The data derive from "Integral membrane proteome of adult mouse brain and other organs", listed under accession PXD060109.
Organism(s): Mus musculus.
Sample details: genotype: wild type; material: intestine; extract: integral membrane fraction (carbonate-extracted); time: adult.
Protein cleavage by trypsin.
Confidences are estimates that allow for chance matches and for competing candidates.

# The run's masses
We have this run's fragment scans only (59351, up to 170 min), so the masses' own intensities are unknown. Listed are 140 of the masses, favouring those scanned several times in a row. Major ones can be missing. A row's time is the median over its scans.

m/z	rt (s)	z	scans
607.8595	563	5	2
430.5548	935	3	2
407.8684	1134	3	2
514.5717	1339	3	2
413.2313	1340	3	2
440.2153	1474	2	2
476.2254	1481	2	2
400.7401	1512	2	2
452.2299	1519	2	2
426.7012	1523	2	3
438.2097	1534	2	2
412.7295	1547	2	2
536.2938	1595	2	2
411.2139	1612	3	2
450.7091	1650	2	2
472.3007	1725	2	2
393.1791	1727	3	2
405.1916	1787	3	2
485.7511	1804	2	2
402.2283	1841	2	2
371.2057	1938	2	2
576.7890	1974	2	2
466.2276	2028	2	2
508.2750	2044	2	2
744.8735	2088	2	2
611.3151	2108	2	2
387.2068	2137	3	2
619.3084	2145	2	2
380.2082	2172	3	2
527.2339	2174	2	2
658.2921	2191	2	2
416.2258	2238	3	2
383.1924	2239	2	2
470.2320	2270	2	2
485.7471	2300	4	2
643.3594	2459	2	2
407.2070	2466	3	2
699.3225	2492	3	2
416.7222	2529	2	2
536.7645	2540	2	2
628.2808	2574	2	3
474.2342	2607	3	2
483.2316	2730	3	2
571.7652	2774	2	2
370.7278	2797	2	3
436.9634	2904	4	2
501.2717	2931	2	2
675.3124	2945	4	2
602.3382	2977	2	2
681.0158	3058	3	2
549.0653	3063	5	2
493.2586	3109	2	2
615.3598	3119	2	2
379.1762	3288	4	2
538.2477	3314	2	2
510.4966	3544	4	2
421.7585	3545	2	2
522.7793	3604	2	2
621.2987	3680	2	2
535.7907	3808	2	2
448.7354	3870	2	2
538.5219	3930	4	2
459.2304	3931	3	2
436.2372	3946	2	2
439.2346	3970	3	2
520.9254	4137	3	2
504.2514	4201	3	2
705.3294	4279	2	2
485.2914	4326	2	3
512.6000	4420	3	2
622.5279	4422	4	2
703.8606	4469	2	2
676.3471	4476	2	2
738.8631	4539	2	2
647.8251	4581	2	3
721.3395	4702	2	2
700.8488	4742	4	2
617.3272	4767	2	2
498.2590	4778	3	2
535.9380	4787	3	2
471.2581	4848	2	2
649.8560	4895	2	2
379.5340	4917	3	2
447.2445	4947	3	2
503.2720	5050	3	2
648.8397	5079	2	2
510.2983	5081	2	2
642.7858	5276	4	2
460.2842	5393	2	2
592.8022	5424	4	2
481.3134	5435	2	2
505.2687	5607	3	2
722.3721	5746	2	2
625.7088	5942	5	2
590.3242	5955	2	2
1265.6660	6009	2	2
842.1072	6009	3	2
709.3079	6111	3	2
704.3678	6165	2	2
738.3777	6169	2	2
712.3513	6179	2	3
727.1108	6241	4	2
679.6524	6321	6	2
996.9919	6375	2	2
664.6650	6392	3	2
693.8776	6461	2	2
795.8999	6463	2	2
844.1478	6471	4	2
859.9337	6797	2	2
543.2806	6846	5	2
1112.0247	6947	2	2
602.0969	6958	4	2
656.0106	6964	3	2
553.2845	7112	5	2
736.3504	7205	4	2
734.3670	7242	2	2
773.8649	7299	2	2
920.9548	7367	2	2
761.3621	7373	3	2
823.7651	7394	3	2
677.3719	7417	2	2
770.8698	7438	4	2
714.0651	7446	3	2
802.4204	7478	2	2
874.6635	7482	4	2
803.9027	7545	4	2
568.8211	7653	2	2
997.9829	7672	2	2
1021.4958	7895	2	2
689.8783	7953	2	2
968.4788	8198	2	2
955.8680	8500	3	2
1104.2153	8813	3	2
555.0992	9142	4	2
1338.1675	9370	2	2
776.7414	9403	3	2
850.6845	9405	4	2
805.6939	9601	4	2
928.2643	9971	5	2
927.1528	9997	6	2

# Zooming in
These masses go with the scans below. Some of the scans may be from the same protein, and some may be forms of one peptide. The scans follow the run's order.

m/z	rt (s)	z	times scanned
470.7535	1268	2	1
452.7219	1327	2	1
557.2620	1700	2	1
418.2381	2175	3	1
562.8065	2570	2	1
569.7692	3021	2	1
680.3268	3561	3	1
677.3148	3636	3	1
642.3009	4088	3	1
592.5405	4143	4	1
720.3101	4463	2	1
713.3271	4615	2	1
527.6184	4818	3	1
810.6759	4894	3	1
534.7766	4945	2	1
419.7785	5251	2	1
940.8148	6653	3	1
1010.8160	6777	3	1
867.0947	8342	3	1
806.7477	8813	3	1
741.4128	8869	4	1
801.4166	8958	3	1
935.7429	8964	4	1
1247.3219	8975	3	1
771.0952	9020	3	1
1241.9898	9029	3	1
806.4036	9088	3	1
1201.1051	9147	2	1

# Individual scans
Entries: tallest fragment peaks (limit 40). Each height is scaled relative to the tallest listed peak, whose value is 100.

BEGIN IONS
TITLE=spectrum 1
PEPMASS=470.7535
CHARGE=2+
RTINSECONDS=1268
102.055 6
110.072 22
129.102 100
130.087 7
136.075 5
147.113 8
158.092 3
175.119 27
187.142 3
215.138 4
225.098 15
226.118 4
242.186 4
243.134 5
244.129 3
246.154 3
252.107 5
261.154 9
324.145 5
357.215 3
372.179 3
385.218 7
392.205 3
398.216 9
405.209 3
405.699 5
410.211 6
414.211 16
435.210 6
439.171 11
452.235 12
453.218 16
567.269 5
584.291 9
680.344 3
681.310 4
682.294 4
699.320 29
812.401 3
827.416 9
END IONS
Peptide: LKDWHNK (prob. 0.99)
Source protein: Polypeptide N-acetylgalactosaminyltransferase 10 (Galnt10, Q6P9S7)
Explained peaks:
* 129.102 = y1-H2O
* 699.320 = y5
* 110.072 = immonium H
* 414.211 = y6^2
* 439.171 = int DWH
* 584.291 = y4
* 261.154 = y2
* 827.416 = y6
* 398.216 = y3
* 147.113 = y1
* 130.087 = y1-NH3
* 405.699 = y6-NH3^2
* 567.269 = y4-NH3
* 681.310 = y5-H2O
* 682.294 = y5-NH3
* 242.186 = b2
* 357.215 = b3
* 244.129 = y2-NH3
* 405.209 = y6-H2O^2
* 680.344 = b5

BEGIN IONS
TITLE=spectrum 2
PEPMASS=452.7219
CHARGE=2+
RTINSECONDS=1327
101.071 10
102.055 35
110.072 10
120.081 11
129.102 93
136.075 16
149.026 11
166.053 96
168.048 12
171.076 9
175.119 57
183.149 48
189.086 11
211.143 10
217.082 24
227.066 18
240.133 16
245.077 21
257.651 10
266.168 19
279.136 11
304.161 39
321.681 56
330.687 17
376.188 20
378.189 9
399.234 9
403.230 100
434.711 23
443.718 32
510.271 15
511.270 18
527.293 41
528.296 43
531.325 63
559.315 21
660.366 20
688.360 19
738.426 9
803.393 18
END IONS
Peptide: no peptide assigned

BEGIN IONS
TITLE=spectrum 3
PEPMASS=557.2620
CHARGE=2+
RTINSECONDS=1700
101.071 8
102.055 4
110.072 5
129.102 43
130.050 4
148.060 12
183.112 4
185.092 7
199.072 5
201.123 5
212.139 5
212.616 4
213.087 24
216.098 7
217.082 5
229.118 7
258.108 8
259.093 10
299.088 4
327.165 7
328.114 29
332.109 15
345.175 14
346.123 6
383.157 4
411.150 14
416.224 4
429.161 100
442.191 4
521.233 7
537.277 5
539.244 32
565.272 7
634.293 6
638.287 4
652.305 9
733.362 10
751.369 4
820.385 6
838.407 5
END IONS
Peptide: LDQAHSVSQE (prob. 0.99)
Source protein: Adhesion G protein-coupled receptor G3 (Adgrg3, Q8R0T6)
Explained peaks:
* 148.060 = y1
* 733.362 = b7-H2O
* 259.093 = y2-NH3
* 652.305 = b6
* 258.108 = y2-H2O
* 101.071 = immonium Q
* 229.118 = b2
* 565.272 = b5
* 346.123 = y3-NH3
* 634.293 = b6-H2O
* 110.072 = immonium H
* 838.407 = b8
* 537.277 = a5
* 201.123 = a2
* 130.050 = y1-H2O
* 102.055 = immonium E
* 751.369 = b7

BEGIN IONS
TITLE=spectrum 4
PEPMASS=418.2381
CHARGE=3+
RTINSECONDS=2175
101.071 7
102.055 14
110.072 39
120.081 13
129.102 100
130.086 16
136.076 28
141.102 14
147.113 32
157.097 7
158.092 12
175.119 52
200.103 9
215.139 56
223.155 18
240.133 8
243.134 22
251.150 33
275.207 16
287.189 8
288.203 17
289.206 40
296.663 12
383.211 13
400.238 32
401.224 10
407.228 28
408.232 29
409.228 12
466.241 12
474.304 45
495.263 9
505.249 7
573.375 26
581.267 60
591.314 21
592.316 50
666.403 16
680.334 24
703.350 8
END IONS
Peptide: HLSAGDVVAQKK (prob. 0.99)
Source protein: Polypeptide N-acetylgalactosaminyltransferase 10 (Galnt10, Q6P9S7)
Explained peaks:
* 129.102 = y1-H2O
* 581.267 = b6
* 474.304 = y4
* 110.072 = immonium H
* 251.150 = b2
* 147.113 = y1
* 573.375 = y5
* 680.334 = b7
* 223.155 = a2
* 275.207 = y2
* 130.086 = y1-NH3
* 466.241 = b5
* 287.189 = y5^2
* 101.071 = immonium Q

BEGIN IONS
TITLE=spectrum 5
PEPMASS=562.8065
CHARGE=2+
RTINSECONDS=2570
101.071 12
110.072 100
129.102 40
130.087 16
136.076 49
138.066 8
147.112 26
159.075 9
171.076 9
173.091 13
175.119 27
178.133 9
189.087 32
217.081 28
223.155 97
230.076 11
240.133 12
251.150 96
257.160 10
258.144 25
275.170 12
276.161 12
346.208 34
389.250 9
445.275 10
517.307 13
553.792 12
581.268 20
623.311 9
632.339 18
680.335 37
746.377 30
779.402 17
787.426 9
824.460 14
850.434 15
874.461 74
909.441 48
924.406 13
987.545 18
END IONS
Compared with scan 4, the neutral mass is about 128.09 Da lighter. The peaks in common include that scan's b2, b6, b7 and y1. Moved by the same mass: that scan's y4 to 346.208 (y3 here), y5 to 445.275 (y4 here).
Peptide: HLSAGDVVAQK (prob. 0.99)
Source protein: Polypeptide N-acetylgalactosaminyltransferase 10 (Galnt10, Q6P9S7)
Explained peaks:
* 110.072 = immonium H
* 223.155 = a2
* 251.150 = b2
* 874.461 = y9
* 129.102 = y1-H2O
* 680.335 = b7
* 346.208 = y3
* 147.112 = y1
* 258.144 = y2-NH3
* 581.268 = b6
* 987.545 = y10
* 779.402 = b8
* 130.087 = y1-NH3
* 850.434 = b9
* 275.170 = y2
* 101.071 = immonium Q
* 257.160 = y2-H2O
* 445.275 = y4
* 787.426 = y8
* 159.075 = int SA
Likely interfering peptide: SEYNDQLTR, 2+, precursor 563.26. Ions: y1 175.119, b2 217.081, y3 389.250, y4 517.307, y6 746.377, y7 909.441

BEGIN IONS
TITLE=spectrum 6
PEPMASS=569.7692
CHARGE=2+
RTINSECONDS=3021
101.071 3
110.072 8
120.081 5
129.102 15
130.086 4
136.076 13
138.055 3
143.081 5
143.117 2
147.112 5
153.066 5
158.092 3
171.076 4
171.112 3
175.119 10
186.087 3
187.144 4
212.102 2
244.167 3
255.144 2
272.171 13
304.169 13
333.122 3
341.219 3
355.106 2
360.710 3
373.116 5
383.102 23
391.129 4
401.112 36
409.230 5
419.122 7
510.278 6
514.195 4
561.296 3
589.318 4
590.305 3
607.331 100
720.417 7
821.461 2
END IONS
Peptide: C[+39.9949]SSTLPTHPR (prob. 0.70)
Source protein: Glucose-6-phosphate exchanger SLC37A1 (Slc37a1, Q8R070), if the peptide is right
Explained peaks:
* 607.331 = y5
* 401.112 = b4-H2O
* 272.171 = y2
* 304.169 = y5^2
* 175.119 = y1
* 110.072 = immonium H
* 419.122 = b4
* 720.417 = y6
* 510.278 = y4
* 409.230 = y3
* 391.129 = a4
* 589.318 = y5-H2O
* 514.195 = b5-H2O
* 360.710 = y6^2
* 590.305 = y5-NH3
* 158.092 = y1-NH3
* 255.144 = y2-NH3
* 821.461 = y7

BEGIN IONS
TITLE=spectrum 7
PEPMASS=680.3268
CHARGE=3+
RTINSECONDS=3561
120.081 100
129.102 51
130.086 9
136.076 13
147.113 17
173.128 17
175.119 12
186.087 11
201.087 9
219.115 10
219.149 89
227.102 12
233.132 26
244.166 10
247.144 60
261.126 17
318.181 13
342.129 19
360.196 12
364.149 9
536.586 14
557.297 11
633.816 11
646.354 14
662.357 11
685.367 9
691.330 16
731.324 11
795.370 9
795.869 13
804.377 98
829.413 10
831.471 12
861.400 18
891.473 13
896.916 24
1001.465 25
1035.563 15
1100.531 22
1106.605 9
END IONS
Peptide: VFANPEDC[+57.0215]AGFGKGENAKK (prob. 0.99)
Source protein: Microsomal glutathione S-transferase 1 (Mgst1, Q91VS7)
Explained peaks:
* 120.081 = immonium F
* 804.377 = y15^2
* 219.149 = a2
* 247.144 = b2
* 129.102 = y1-H2O
* 896.916 = y17^2
* 342.129 = int PED
* 861.400 = y16^2
* 147.113 = y1
* 691.330 = y13^2
* 1035.563 = y10
* 646.354 = y6
* 318.181 = b3
* 795.869 = y15-NH3^2
* 831.471 = y8
* 227.102 = int PE
* 186.087 = int AN
* 633.816 = y12^2
* 219.115 = int FA
* 130.086 = y1-NH3
* 795.370 = y15-H2O^2
* 1106.605 = y11

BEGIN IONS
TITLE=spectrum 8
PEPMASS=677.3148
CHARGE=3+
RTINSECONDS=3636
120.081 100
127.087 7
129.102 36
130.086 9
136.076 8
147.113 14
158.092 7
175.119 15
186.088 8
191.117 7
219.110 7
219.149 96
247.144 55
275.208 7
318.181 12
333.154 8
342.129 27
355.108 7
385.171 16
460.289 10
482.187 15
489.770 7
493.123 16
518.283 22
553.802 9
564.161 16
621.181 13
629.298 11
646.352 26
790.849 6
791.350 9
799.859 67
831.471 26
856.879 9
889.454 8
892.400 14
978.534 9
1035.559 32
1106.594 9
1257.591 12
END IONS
Compared with scan 7, the neutral mass is about 9.04 Da lighter. Shared peaks include that scan's b2, b3, y1, y6, y8, y10 and y11. Moved by the same mass, divided by the ion's charge: scan 7's y12^2 to 629.298, y15^2 to 799.859, y16^2 to 856.879, y17^2 to 892.400.
Peptide: VFANPEDC[+47.9847]AGFGKGENAKK (prob. 0.90)
Source protein: Microsomal glutathione S-transferase 1 (Mgst1, Q91VS7)
Explained peaks:
* 120.081 = immonium F
* 219.149 = a2
* 799.859 = y15^2
* 247.144 = b2
* 129.102 = y1-H2O
* 1035.559 = y10
* 342.129 = int PED
* 646.352 = y6
* 831.471 = y8
* 518.283 = y10^2
* 493.123 = int PEDC[+47.9847]
* 564.161 = int PEDC[+47.9847]A
* 147.113 = y1
* 892.400 = y17^2
* 621.181 = int PEDC[+47.9847]AG
* 1257.591 = y12
* 318.181 = b3
* 629.298 = y12^2
* 460.289 = y4
* 553.802 = y11^2
* 791.350 = y15-NH3^2
* 1106.594 = y11
* 856.879 = y16^2
* 130.086 = y1-NH3
* 978.534 = y9
* 333.154 = int FAN
* 186.088 = int AN
* 275.208 = y2
* 158.092 = int AN-CO
* 489.770 = y9^2
* 790.849 = y15-H2O^2

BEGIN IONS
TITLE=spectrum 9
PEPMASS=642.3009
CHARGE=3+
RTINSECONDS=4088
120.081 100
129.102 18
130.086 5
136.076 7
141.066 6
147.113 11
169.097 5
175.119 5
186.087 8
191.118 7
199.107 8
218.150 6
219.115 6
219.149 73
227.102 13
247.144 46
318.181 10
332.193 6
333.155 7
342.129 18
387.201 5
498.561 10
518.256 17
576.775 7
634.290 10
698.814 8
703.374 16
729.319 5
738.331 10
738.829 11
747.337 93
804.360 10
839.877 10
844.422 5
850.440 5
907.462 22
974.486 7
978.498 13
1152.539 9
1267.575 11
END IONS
Against scan 7, this peptide measures about 114.08 Da lighter. Recurring here: that scan's b2, b3 and y1. Moved by the same mass, divided by the ion's charge: scan 7's y12^2 to 576.775 (y11^2 here), y13^2 to 634.290 (y12^2 here), y15^2 to 747.337 (y14^2 here), y16^2 to 804.360 (y15^2 here), y17^2 to 839.877 (y16^2 here).
Peptide: VFANPEDC[+71.0371]AGFGKGENAK (prob. 0.90)
Source protein: Microsomal glutathione S-transferase 1 (Mgst1, Q91VS7)
Explained peaks:
* 120.081 = immonium F
* 747.337 = y14^2
* 219.149 = a2
* 247.144 = b2
* 907.462 = y9
* 342.129 = int PED
* 129.102 = y1-H2O
* 518.256 = y5
* 703.374 = y7
* 978.498 = y10
* 227.102 = int PE
* 1267.575 = y12
* 738.829 = y14-NH3^2
* 147.113 = y1
* 839.877 = y16^2
* 318.181 = b3
* 738.331 = y14-H2O^2
* 804.360 = y15^2
* 634.290 = y12^2
* 1152.539 = y11
* 186.087 = int AN
* 698.814 = y13^2
* 199.107 = int PE-CO
* 576.775 = y11^2
* 191.118 = int FA-CO
* 333.155 = int FAN
* 332.193 = y3
* 219.115 = int FA
* 218.150 = y2
* 130.086 = y1-NH3
* 850.440 = y8

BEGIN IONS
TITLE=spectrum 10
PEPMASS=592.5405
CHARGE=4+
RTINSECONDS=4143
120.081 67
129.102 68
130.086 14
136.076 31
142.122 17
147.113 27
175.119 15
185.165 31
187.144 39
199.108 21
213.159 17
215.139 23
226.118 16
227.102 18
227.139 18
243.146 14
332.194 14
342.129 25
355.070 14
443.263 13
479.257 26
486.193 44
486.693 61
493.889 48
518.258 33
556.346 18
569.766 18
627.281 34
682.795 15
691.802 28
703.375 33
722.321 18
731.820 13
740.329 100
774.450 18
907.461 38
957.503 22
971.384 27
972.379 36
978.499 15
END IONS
Compared with scan 9, the neutral mass is about 442.25 Da heavier. Recurring here: that scan's y1, y3, y5, y7, y9 and y10.
Peptide: ITNKVFANPEDC[+57.0215]AGFGKGENAK (prob. 0.99)
Source protein: Microsomal glutathione S-transferase 1 (Mgst1, Q91VS7)
Explained peaks:
* 740.329 = y14^2
* 129.102 = y1-H2O
* 120.081 = immonium F
* 493.889 = y14^3
* 187.144 = a2
* 907.461 = y9
* 627.281 = y12^2
* 703.375 = y7
* 518.258 = y5
* 691.802 = y13^2
* 147.113 = y1
* 342.129 = int PED
* 215.139 = b2
* 199.108 = int PE-CO
* 556.346 = b5
* 227.102 = int PE
* 774.450 = b7
* 569.766 = y11^2
* 978.499 = y10
* 682.795 = y13-H2O^2
* 130.086 = y1-NH3
* 332.194 = y3
* 243.146 = int NK
* 731.820 = y14-NH3^2
* 443.263 = int TNKV

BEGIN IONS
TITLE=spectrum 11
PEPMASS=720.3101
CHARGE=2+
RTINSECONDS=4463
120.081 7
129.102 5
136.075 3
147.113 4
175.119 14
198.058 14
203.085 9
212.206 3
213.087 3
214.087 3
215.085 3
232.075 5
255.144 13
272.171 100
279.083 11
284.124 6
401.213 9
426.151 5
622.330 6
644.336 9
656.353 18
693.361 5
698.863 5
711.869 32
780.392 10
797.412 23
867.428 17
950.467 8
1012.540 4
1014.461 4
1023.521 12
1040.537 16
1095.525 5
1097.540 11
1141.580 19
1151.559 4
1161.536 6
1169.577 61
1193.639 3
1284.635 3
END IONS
Peptide: M[+15.9949]MFM[+15.9949]SSATAFQR (prob. 0.55); or MM[+15.9949]FM[+15.9949]SSATAFQR (prob. 0.40)
Source protein: Microsomal glutathione S-transferase 1 (Mgst1, Q91VS7)
Explained peaks for the leading candidate:
* 867.428 = y8
* 175.119 = y1
* 1097.540 = y10-CH4SO
* 279.083 = b2
* 780.392 = y7
* 950.467 = y9-CH4SO
* 120.081 = immonium F
* 622.330 = y5
* 1161.536 = y10
* 693.361 = y6
* 426.151 = b3
* 1014.461 = y9
* 215.085 = b2-CH4SO

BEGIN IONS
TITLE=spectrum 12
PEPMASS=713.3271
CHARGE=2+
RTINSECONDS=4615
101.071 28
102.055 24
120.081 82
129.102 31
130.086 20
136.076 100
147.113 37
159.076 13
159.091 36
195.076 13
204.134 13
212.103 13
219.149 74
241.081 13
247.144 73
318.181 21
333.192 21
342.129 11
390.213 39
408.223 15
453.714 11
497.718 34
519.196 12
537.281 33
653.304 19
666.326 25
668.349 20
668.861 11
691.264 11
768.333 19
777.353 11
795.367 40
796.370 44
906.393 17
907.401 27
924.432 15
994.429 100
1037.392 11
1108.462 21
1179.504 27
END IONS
Against scan 9, the neutral mass is about 499.24 Da lighter. Shared peaks include that scan's b2, b3 and y1. Moved by the same mass, divided by the ion's charge: scan 9's y7 to 204.134 (y2 here), y9 to 408.223 (y4 here), y11 to 653.304 (y6 here), y12 to 768.333 (y7 here), y14^2 to 497.718 (y9^2 here).
Peptide: VFANPEDC[+71.0371]AGFGK (prob. 0.75)
Source protein: Microsomal glutathione S-transferase 1 (Mgst1, Q91VS7), if the peptide is right
Explained peaks:
* 994.429 = y9
* 120.081 = immonium F
* 219.149 = a2
* 247.144 = b2
* 390.213 = y4-H2O
* 147.113 = y1
* 497.718 = y9^2
* 129.102 = y1-H2O
* 1179.504 = y11
* 102.055 = immonium E
* 318.181 = b3
* 1108.462 = y10
* 333.192 = y3-H2O
* 130.086 = y1-NH3
* 653.304 = y6
* 768.333 = y7
* 408.223 = y4
* 212.103 = int NP
* 204.134 = y2
* 342.129 = int PED

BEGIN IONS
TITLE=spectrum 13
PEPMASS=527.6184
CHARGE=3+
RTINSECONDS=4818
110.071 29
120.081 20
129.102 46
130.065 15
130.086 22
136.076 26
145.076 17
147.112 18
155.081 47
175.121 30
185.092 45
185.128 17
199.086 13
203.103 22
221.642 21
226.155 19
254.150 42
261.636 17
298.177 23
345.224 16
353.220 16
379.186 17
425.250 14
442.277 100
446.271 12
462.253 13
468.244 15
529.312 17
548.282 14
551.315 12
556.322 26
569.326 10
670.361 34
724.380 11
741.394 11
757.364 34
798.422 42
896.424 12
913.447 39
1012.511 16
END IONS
Peptide: TTLPGVVDGANNPGIR (prob. 0.99)
Source protein: Acid sphingomyelinase-like phosphodiesterase 3b (Smpdl3b, P58242)
Explained peaks:
* 442.277 = y4
* 155.081 = int PG
* 185.092 = b2-H2O
* 798.422 = y8
* 254.150 = int PGV
* 913.447 = y9
* 670.361 = y6
* 175.121 = y1
* 556.322 = y5
* 298.177 = b3-H2O
* 203.103 = b2
* 221.642 = y4^2
* 1012.511 = y10
* 345.224 = y3
* 353.220 = int PGVV
* 468.244 = int PGVVD
* 425.250 = y4-NH3
* 551.315 = b6-H2O
* 896.424 = y9-NH3
* 724.380 = y7-NH3
* 741.394 = y7
* 569.326 = b6

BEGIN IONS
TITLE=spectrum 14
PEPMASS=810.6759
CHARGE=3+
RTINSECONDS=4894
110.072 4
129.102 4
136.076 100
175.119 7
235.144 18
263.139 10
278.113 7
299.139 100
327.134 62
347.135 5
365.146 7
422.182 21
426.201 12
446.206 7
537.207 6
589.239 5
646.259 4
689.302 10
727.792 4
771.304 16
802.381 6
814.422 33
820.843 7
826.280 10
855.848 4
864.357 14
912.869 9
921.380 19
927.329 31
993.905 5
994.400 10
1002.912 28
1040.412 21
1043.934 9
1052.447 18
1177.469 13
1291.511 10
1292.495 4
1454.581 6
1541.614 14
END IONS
Peptide: YYVYNSVSYNHLTC[+57.0215]EDSC[+57.0215]R (prob. 0.99)
Source protein: Acid sphingomyelinase-like phosphodiesterase 3b (Smpdl3b, P58242)
Explained peaks:
* 136.076 = immonium Y
* 299.139 = a2
* 327.134 = b2
* 927.329 = y7
* 1002.912 = y16^2
* 422.182 = y3
* 1040.412 = y8
* 921.380 = y15^2
* 235.144 = int YV-CO
* 1052.447 = y17^2
* 771.304 = y12^2
* 864.357 = y14^2
* 1541.614 = y12
* 1177.469 = y9
* 426.201 = b3
* 263.139 = int YV
* 826.280 = y6
* 994.400 = y16-NH3^2
* 1291.511 = y10
* 912.869 = y15-NH3^2
* 1043.934 = y17-NH3^2
* 820.843 = y13^2
* 175.119 = y1
* 365.146 = int YNS
* 278.113 = int YN
* 537.207 = y4
* 1454.581 = y11
* 589.239 = y9^2
* 347.135 = int YNS-H2O
* 993.905 = y16-H2O^2
* 646.259 = y10^2
* 110.072 = immonium H
* 727.792 = y11^2
* 855.848 = y14-NH3^2

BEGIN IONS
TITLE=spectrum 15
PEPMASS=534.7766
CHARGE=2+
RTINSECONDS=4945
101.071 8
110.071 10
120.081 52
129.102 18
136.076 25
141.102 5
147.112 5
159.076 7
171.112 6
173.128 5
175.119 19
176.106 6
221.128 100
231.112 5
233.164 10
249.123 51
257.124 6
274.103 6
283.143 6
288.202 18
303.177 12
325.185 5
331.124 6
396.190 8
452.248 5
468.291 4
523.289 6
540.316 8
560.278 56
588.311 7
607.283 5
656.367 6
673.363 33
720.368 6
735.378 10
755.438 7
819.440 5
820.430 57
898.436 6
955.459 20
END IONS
Peptide: TFFLGAEQR (prob. 0.99)
Source protein: Polypeptide N-acetylgalactosaminyltransferase 10 (Galnt10, Q6P9S7)
Explained peaks:
* 221.128 = a2
* 820.430 = y7
* 560.278 = y5
* 120.081 = immonium F
* 249.123 = b2
* 673.363 = y6
* 175.119 = y1
* 303.177 = y2
* 396.190 = b3
* 101.071 = immonium Q
* 171.112 = int LG
* 231.112 = b2-H2O

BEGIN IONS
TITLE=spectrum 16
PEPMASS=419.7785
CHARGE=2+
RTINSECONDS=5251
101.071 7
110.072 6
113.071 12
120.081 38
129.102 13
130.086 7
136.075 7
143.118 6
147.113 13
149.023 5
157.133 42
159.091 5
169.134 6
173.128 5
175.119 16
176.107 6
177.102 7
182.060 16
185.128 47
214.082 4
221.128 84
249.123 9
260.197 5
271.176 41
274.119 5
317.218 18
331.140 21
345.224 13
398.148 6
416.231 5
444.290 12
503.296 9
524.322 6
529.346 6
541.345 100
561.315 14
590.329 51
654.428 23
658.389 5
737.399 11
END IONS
Peptide: ALLPVGIR (prob. 0.99)
Source protein: Glucose-6-phosphate exchanger SLC37A1 (Slc37a1, Q8R070)
Explained peaks:
* 541.345 = y5
* 185.128 = b2
* 157.133 = a2
* 271.176 = y5^2
* 654.428 = y6
* 175.119 = y1
* 345.224 = y3
* 444.290 = y4
* 524.322 = y5-NH3

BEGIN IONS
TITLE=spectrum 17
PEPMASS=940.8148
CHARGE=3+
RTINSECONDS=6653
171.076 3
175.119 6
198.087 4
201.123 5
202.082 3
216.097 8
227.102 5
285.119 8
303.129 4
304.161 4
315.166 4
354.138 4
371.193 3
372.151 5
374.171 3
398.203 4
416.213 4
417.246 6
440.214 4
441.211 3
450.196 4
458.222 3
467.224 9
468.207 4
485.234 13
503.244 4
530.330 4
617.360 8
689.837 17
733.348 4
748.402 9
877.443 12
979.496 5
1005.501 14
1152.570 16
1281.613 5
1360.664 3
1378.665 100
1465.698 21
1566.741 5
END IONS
Peptide: not identified
A peptide near this m/z would explain some peaks: LSNTSPEFQEMSLLER, 2+, precursor 940.96. Ions: y1 175.119, b2 201.123, y2 304.161, b3 315.166, b4 416.213, y3 417.246, b5 503.244, y4 530.330, y5 617.360, y6 748.402, y7 877.443, y8 1005.501, y9 1152.570, y10 1281.613, y11 1378.665, y12 1465.698, y13 1566.741

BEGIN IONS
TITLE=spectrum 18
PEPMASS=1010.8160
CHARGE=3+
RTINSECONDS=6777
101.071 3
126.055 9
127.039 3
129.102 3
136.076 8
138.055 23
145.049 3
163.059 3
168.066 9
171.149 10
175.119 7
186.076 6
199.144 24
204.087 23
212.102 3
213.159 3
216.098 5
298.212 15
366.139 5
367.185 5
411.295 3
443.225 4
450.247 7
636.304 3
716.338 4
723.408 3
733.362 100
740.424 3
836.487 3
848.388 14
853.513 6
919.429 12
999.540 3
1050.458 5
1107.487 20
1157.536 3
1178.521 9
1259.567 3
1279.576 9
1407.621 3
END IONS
Peptide: VVVLNTNLYYSNNEQTAGMADPGEQFR (prob. 0.99)
Source protein: Acid sphingomyelinase-like phosphodiesterase 3b (Smpdl3b, P58242)
Explained peaks:
* 733.362 = y6
* 199.144 = b2
* 1107.487 = y10
* 298.212 = b3
* 848.388 = y7
* 919.429 = y8
* 171.149 = a2
* 1279.576 = y12
* 1178.521 = y11
* 136.076 = immonium Y
* 175.119 = y1
* 450.247 = y3
* 853.513 = b8
* 1050.458 = y9
* 216.098 = int NT
* 367.185 = y6^2
* 716.338 = y6-NH3
* 443.225 = int LNTN
* 101.071 = immonium Q
* 836.487 = b8-NH3
* 411.295 = b4
* 636.304 = y5
* 999.540 = b9-NH3
* 740.424 = b7
* 1407.621 = y13
* 723.408 = b7-NH3
* 213.159 = int VL

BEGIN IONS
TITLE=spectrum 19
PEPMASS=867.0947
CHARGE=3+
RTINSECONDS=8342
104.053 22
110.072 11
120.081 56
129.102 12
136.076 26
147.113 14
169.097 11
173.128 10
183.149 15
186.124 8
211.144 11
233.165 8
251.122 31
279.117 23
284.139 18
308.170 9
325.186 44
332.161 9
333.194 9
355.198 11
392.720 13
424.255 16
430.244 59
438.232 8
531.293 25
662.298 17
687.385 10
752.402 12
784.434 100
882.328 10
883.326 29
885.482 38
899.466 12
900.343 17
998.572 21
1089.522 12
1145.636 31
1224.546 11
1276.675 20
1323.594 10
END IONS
Peptide: MFYDNTGAPINVMFLTPGVTPWK (prob. 0.99)
Source protein: Acid sphingomyelinase-like phosphodiesterase 3b (Smpdl3b, P58242)
Explained peaks:
* 784.434 = y7
* 430.244 = y3
* 120.081 = immonium F
* 325.186 = int PIN
* 885.482 = y8
* 1145.636 = y10
* 251.122 = a2
* 883.326 = b8-NH3
* 136.076 = immonium Y
* 531.293 = y4
* 279.117 = b2
* 104.053 = immonium M
* 998.572 = y9
* 1276.675 = y11
* 284.139 = int PW
* 900.343 = b8
* 424.255 = int PINV
* 183.149 = int PI-CO
* 147.113 = y1
* 392.720 = y7^2
* 129.102 = y1-H2O
* 1224.546 = b11
* 355.198 = int TPGV
* 169.097 = int AP
* 211.144 = int PI
* 882.328 = b8-H2O
* 1323.594 = b12
* 687.385 = y6
* 333.194 = y2

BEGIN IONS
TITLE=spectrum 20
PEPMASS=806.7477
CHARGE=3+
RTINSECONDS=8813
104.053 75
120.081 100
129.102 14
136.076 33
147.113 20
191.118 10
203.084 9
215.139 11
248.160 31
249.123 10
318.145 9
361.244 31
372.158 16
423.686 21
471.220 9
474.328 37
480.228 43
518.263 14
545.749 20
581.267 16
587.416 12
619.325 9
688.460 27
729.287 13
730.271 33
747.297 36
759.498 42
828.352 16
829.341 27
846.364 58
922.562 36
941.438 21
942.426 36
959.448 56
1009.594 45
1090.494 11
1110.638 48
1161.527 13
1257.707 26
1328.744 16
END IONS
Peptide: QLM[+15.9949]DNEVLMAFTSYATIILTK (prob. 0.99)
Source protein: Microsomal glutathione S-transferase 1 (Mgst1, Q91VS7)
Explained peaks:
* 120.081 = immonium F
* 104.053 = immonium M
* 846.364 = b7
* 959.448 = b8
* 1110.638 = y10
* 1009.594 = y9
* 759.498 = y7
* 474.328 = y4
* 942.426 = b8-NH3
* 922.562 = y8
* 747.297 = b6
* 730.271 = b6-NH3
* 136.076 = immonium Y
* 248.160 = y2
* 361.244 = y3
* 688.460 = y6
* 829.341 = b7-NH3
* 1257.707 = y11
* 941.438 = b8-H2O
* 147.113 = y1
* 372.158 = b3-NH3
* 828.352 = b7-H2O
* 1328.744 = y12
* 129.102 = y1-H2O
* 1161.527 = b10
* 729.287 = b6-H2O
* 587.416 = y5
* 215.139 = int TI
* 1090.494 = b9
* 249.123 = int FT
* 203.084 = int MA

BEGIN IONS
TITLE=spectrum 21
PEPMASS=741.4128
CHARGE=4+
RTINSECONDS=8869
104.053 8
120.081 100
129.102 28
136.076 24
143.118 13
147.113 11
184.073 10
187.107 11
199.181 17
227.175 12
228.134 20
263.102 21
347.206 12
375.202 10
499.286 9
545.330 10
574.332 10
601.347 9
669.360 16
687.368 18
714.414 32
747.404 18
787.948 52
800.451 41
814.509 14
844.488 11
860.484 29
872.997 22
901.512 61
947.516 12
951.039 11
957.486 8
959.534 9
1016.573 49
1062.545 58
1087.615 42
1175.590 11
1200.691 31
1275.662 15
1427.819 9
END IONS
Peptide: KAGELSTLFDVGGIFGGILAGVISDRLEK (prob. 0.99)
Source protein: Glucose-6-phosphate exchanger SLC37A1 (Slc37a1, Q8R070)
Explained peaks:
* 120.081 = b3-H2O^2
* 901.512 = y18^2
* 1062.545 = b10
* 787.948 = y15^2
* 1016.573 = y9
* 1087.615 = y10
* 800.451 = b8
* 714.414 = y14^2
* 1200.691 = y11
* 860.484 = y7
* 129.102 = y1-H2O
* 872.997 = y17^2
* 263.102 = int FD
* 228.134 = int GGI
* 687.368 = b7
* 747.404 = y6
* 199.181 = int IL-CO
* 669.360 = b7-H2O
* 1275.662 = b13
* 227.175 = int IL
* 947.516 = b9
* 147.113 = y1
* 844.488 = y16^2
* 951.039 = y19^2
* 375.202 = int GGIF
* 601.347 = y18^3
* 1427.819 = y14
* 499.286 = b5

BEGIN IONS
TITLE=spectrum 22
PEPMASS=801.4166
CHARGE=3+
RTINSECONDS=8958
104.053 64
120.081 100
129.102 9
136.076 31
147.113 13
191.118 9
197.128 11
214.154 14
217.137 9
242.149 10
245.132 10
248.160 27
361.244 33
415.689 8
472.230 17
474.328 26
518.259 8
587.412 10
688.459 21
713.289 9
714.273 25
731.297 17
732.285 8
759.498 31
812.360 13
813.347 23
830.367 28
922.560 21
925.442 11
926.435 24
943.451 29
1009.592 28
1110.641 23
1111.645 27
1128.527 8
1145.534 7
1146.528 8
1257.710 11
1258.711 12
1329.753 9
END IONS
Compared with scan 20, this peptide measures about 15.99 Da lighter. Shared peaks include scan 20's y4, y5, y6, y7, y8, y9, y10 and y11. Shifted by that mass: scan 20's b6 to 731.297, b7 to 830.367, b8 to 943.451, b10 to 1145.534.
Peptide: QLMDNEVLMAFTSYATIILTK (prob. 0.99)
Source protein: Microsomal glutathione S-transferase 1 (Mgst1, Q91VS7)
Explained peaks:
* 120.081 = immonium F
* 104.053 = immonium M
* 361.244 = y3
* 759.498 = y7
* 136.076 = immonium Y
* 943.451 = b8
* 1009.592 = y9
* 830.367 = b7
* 248.160 = y2
* 1111.645 = y10 iso1
* 474.328 = y4
* 714.273 = b6-NH3
* 926.435 = b8-NH3
* 813.347 = b7-NH3
* 1110.641 = y10
* 922.560 = y8
* 688.459 = y6
* 731.297 = b6
* 214.154 = a2
* 147.113 = y1
* 812.360 = b7-H2O
* 1258.711 = y11 iso1
* 925.442 = b8-H2O
* 1257.710 = y11
* 245.132 = int LM
* 242.149 = b2
* 587.412 = y5
* 129.102 = y1-H2O
* 713.289 = b6-H2O
* 217.137 = int LM-CO
* 1146.528 = b10 iso1
* 1145.534 = b10

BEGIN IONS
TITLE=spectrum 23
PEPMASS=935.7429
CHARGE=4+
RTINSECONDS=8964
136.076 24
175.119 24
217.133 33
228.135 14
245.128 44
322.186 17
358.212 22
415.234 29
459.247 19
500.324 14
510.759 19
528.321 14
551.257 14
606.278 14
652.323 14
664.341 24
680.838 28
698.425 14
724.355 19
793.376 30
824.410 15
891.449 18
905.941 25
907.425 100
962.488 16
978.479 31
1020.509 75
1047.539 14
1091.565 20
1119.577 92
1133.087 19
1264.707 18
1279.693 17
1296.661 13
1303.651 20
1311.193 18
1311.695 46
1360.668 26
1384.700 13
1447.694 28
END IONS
Peptide: AHLNDLENIVPFLGIGLLYSLSGPDLSTALM[+15.9949]HFR (prob. 0.99)
Source protein: Microsomal glutathione S-transferase 1 (Mgst1, Q91VS7)
Explained peaks:
* 907.425 = b8
* 1119.577 = b10
* 1020.509 = b9
* 1311.695 = y24^2 iso1
* 245.128 = int PF
* 217.133 = int PF-CO
* 978.479 = y8
* 793.376 = b7
* 415.234 = int PFLG
* 680.838 = y12^2
* 1447.694 = y13
* 1360.668 = y12
* 905.941 = y16^2
* 664.341 = b6
* 175.119 = y1
* 136.076 = immonium Y
* 358.212 = int PFL
* 1303.651 = y11
* 1091.565 = y9
* 459.247 = y3
* 510.759 = b9^2
* 724.355 = y13^2
* 1311.193 = y24^2
* 891.449 = y7
* 322.186 = b3
* 962.488 = y17^2
* 824.410 = y15^2
* 228.135 = int LN
* 652.323 = y11^2
* 528.321 = int PFLGI
* 1047.539 = y19^2
* 551.257 = b5
* 606.278 = y4
* 1296.661 = y12-CH4SO

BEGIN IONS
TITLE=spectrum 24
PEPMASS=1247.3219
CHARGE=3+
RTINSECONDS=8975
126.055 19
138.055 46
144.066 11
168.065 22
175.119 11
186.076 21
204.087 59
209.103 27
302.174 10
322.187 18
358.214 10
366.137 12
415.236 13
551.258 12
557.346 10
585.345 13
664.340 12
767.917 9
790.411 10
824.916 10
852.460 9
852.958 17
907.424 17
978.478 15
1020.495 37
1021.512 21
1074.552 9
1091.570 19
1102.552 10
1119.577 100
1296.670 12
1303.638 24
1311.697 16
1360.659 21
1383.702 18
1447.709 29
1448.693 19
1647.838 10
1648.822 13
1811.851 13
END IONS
Same neutral mass as scan 23, at another charge and at about the same time. The peaks in common include that scan's b9, b10, y1, y8, y9, y11, y12 and y13.
Peptide: AHLNDLENIVPFLGIGLLYSLSGPDLSTALM[+15.9949]HFR (prob. 0.90)
Source protein: Microsomal glutathione S-transferase 1 (Mgst1, Q91VS7)
Explained peaks:
* 1119.577 = b10
* 1020.495 = b9
* 1447.709 = y13
* 209.103 = b2
* 1303.638 = y11
* 1360.659 = y12
* 1091.570 = y9
* 322.187 = b3
* 1383.702 = y13-CH4SO
* 907.424 = b8
* 852.958 = b16^2 iso1
* 978.478 = y8
* 415.236 = int PFLG
* 664.340 = b6
* 1296.670 = y12-CH4SO
* 551.258 = b5
* 175.119 = y1
* 1647.838 = y15
* 1102.552 = b10-NH3
* 358.214 = int PFL
* 790.411 = y6
* 852.460 = b16^2
* 1074.552 = y9-NH3

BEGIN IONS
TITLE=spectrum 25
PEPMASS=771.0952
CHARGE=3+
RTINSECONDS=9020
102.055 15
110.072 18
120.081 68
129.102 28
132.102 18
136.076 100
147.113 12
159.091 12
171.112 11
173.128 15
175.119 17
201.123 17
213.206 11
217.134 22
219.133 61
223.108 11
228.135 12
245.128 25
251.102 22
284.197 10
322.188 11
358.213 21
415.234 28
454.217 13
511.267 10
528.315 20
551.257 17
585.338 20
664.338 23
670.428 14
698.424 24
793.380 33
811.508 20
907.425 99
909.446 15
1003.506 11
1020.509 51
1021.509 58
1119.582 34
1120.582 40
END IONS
Compared with scan 23, this peptide measures about 1428.68 Da lighter. The peaks in common include that scan's b3, b5, b6, b7, b8, b9 and b10.
Peptide: AHLNDLENIVPFLGIGLLYSL (prob. 0.90)
Source protein: Microsomal glutathione S-transferase 1 (Mgst1, Q91VS7)
Explained peaks:
* 136.076 = immonium Y
* 907.425 = b8
* 120.081 = immonium F
* 219.133 = y2
* 1021.509 = b9 iso1
* 1020.509 = b9
* 1120.582 = b10 iso1
* 1119.582 = b10
* 793.380 = b7
* 415.234 = int PFLG
* 245.128 = int PF
* 664.338 = b6
* 251.102 = int YS
* 217.134 = int PF-CO
* 358.213 = int PFL
* 585.338 = int PFLGIG
* 528.315 = int PFLGI
* 110.072 = immonium H
* 132.102 = y1
* 201.123 = y2-H2O
* 551.257 = b5
* 102.055 = immonium E
* 454.217 = b8^2
* 228.135 = int LN
* 171.112 = int LG
* 322.188 = b3
* 223.108 = int YS-CO
* 284.197 = int LGI

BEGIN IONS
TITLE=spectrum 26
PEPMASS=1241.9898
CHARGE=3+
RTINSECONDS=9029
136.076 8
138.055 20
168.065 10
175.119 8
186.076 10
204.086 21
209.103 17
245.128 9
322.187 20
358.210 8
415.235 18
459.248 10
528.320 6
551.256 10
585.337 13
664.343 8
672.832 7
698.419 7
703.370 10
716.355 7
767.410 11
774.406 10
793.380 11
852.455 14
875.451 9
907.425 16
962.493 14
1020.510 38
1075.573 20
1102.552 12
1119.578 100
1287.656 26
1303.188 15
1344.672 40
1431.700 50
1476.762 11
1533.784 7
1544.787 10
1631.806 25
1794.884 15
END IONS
Against scan 23, this peptide measures about 15.99 Da lighter. The peaks in common include that scan's b5, b6, b7, b8, b9, b10, y1 and y3. Shifted by that mass: that scan's y7 to 875.451, y8 to 962.493, y9 to 1075.573, y11 to 1287.656, y12 to 1344.672.
Peptide: AHLNDLENIVPFLGIGLLYSLSGPDLSTALMHFR (prob. 0.99)
Source protein: Microsomal glutathione S-transferase 1 (Mgst1, Q91VS7)
Explained peaks:
* 1119.578 = b10
* 1431.700 = y13
* 1344.672 = y12
* 1020.510 = b9
* 1287.656 = y11
* 1631.806 = y15
* 1075.573 = y9
* 322.187 = b3
* 415.235 = int PFLG
* 209.103 = b2
* 907.425 = b8
* 1794.884 = y16
* 1303.188 = y24^2
* 962.493 = y8
* 852.455 = b16^2
* 585.337 = int PFLGIG
* 1102.552 = b10-NH3
* 767.410 = b14^2
* 1476.762 = b13
* 793.380 = b7
* 459.248 = y3
* 551.256 = b5
* 1544.787 = y14
* 774.406 = y6
* 703.370 = y5
* 245.128 = int PF
* 875.451 = y7
* 664.343 = b6
* 175.119 = y1
* 358.210 = int PFL
* 136.076 = immonium Y
* 716.355 = y13^2
* 1533.784 = b14
* 672.832 = y12^2
* 528.320 = int PFLGI

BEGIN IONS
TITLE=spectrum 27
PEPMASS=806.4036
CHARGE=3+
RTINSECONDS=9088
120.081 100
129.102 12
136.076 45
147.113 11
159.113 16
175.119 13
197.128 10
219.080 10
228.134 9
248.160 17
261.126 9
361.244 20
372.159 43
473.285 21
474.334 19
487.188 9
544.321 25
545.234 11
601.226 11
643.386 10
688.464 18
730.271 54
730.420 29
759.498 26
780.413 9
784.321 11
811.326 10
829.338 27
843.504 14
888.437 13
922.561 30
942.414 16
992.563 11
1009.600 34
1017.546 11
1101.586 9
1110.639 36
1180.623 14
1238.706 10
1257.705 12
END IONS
Relative to scan 20, this peptide measures about 1.03 Da lighter. The peaks in common include scan 20's y2, y3, y6, y7, y8, y9, y10 and y11.
Peptide: [-17.0265]-QLM[+15.9949]DNEVLM[+15.9949]AFTSYATIILTK (prob. 0.99)
Source protein: Microsomal glutathione S-transferase 1 (Mgst1, Q91VS7)
Explained peaks:
* 120.081 = immonium F
* 730.271 = b6
* 136.076 = immonium Y
* 372.159 = b3
* 1110.639 = y10
* 1009.600 = y9
* 922.561 = y8
* 829.338 = b7
* 759.498 = y7
* 361.244 = y3
* 688.464 = y6
* 248.160 = y2
* 942.414 = b8
* 129.102 = y1-H2O
* 1257.705 = y11
* 992.563 = y9-NH3
* 601.226 = b5
* 147.113 = y1
* 811.326 = b7-H2O
* 219.080 = int M[+15.9949]A
* 197.128 = a2
* 261.126 = int LM[+15.9949]
* 487.188 = b4

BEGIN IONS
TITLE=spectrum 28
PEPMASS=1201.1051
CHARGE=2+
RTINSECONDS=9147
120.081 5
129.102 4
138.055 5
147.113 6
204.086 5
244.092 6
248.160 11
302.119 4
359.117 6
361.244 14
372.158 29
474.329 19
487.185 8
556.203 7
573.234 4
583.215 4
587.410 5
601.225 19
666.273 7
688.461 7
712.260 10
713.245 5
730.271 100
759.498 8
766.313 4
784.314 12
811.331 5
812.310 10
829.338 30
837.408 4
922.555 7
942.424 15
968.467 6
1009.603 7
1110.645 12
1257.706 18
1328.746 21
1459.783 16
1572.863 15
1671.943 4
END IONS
Compared with scan 27, the neutral mass is about 15.99 Da lighter. Recurring here: scan 27's y1, y2, y3, y6, y7, y8, y10 and y11.
Peptide: [-17.0265]-QLM[+15.9949]DNEVLMAFTSYATIILTK (prob. 0.99)
Source protein: Microsomal glutathione S-transferase 1 (Mgst1, Q91VS7)
Explained peaks:
* 730.271 = b6
* 829.338 = b7
* 372.158 = b3
* 1328.746 = y12
* 474.329 = y4
* 601.225 = b5
* 1257.706 = y11
* 1459.783 = y13
* 942.424 = b8
* 1572.863 = y14
* 361.244 = y3
* 1110.645 = y10
* 248.160 = y2
* 712.260 = b6-H2O
* 812.310 = b7-NH3
* 759.498 = y7
* 487.185 = b4
* 688.461 = y6
* 666.273 = b6-CH4SO
* 922.555 = y8
* 244.092 = int NE
* 147.113 = y1
* 359.117 = int DNE
* 713.245 = b6-NH3
* 587.410 = y5
* 120.081 = immonium F
* 811.331 = b7-H2O
* 1671.943 = y15
* 129.102 = y1-H2O
* 573.234 = a5
* 583.215 = b5-H2O

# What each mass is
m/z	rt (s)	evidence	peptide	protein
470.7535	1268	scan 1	LKDWHNK	Galnt10
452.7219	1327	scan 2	not assigned	-
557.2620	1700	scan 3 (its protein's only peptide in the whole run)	LDQAHSVSQE	Adgrg3 (rests on one peptide)
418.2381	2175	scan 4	HLSAGDVVAQKK	Galnt10
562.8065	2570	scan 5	HLSAGDVVAQK	Galnt10
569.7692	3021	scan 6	C[+39.9949]SSTLPTHPR (uncertain)	Slc37a1, if the peptide is right
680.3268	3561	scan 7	VFANPEDC[+57.0215]AGFGKGENAKK	Mgst1
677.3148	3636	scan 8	VFANPEDC[+47.9847]AGFGKGENAKK	Mgst1
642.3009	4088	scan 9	VFANPEDC[+71.0371]AGFGKGENAK	Mgst1
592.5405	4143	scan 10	ITNKVFANPEDC[+57.0215]AGFGKGENAK	Mgst1
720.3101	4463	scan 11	M[+15.9949]MFM[+15.9949]SSATAFQR (site uncertain)	Mgst1
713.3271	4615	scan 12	VFANPEDC[+71.0371]AGFGK (uncertain)	Mgst1, if the peptide is right
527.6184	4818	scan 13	TTLPGVVDGANNPGIR	Smpdl3b
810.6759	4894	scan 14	YYVYNSVSYNHLTC[+57.0215]EDSC[+57.0215]R	Smpdl3b
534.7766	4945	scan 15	TFFLGAEQR	Galnt10
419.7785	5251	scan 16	ALLPVGIR	Slc37a1
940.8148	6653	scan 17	not assigned	-
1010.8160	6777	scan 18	VVVLNTNLYYSNNEQTAGMADPGEQFR	Smpdl3b
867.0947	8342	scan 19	MFYDNTGAPINVMFLTPGVTPWK	Smpdl3b
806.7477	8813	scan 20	QLM[+15.9949]DNEVLMAFTSYATIILTK	Mgst1
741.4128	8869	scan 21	KAGELSTLFDVGGIFGGILAGVISDRLEK	Slc37a1
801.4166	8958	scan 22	QLMDNEVLMAFTSYATIILTK	Mgst1
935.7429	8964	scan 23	AHLNDLENIVPFLGIGLLYSLSGPDLSTALM[+15.9949]HFR	Mgst1
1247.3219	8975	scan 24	AHLNDLENIVPFLGIGLLYSLSGPDLSTALM[+15.9949]HFR	Mgst1
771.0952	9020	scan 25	AHLNDLENIVPFLGIGLLYSL	Mgst1
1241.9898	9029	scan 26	AHLNDLENIVPFLGIGLLYSLSGPDLSTALMHFR	Mgst1
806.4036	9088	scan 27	[-17.0265]-QLM[+15.9949]DNEVLM[+15.9949]AFTSYATIILTK	Mgst1
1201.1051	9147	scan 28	[-17.0265]-QLM[+15.9949]DNEVLMAFTSYATIILTK	Mgst1

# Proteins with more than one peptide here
- Scans 1, 4, 5 and 15: 4 peptides of Polypeptide N-acetylgalactosaminyltransferase 10 (Galnt10, Q6P9S7). These scans cover residues 62-77 and 414-425 of its 603 residues.
- Scans 7, 8, 9, 10, 11, 20, 22, 23, 24, 25, 26, 27 and 28: 7 peptides of Microsomal glutathione S-transferase 1 (Mgst1, Q91VS7). These scans cover residues 6-61 and 75-108 of its 155 residues. Scan 12 may belong here too.
- Scans 13, 14, 18 and 19: 4 peptides of Acid sphingomyelinase-like phosphodiesterase 3b (Smpdl3b, P58242). These scans cover residues 189-215, 285-323 and 392-410 of its 456 residues.
- Scans 16 and 21: 2 peptides of Glucose-6-phosphate exchanger SLC37A1 (Slc37a1, Q8R070). These scans cover residues 2-9 and 362-390 of its 531 residues. Scan 6 may belong here too.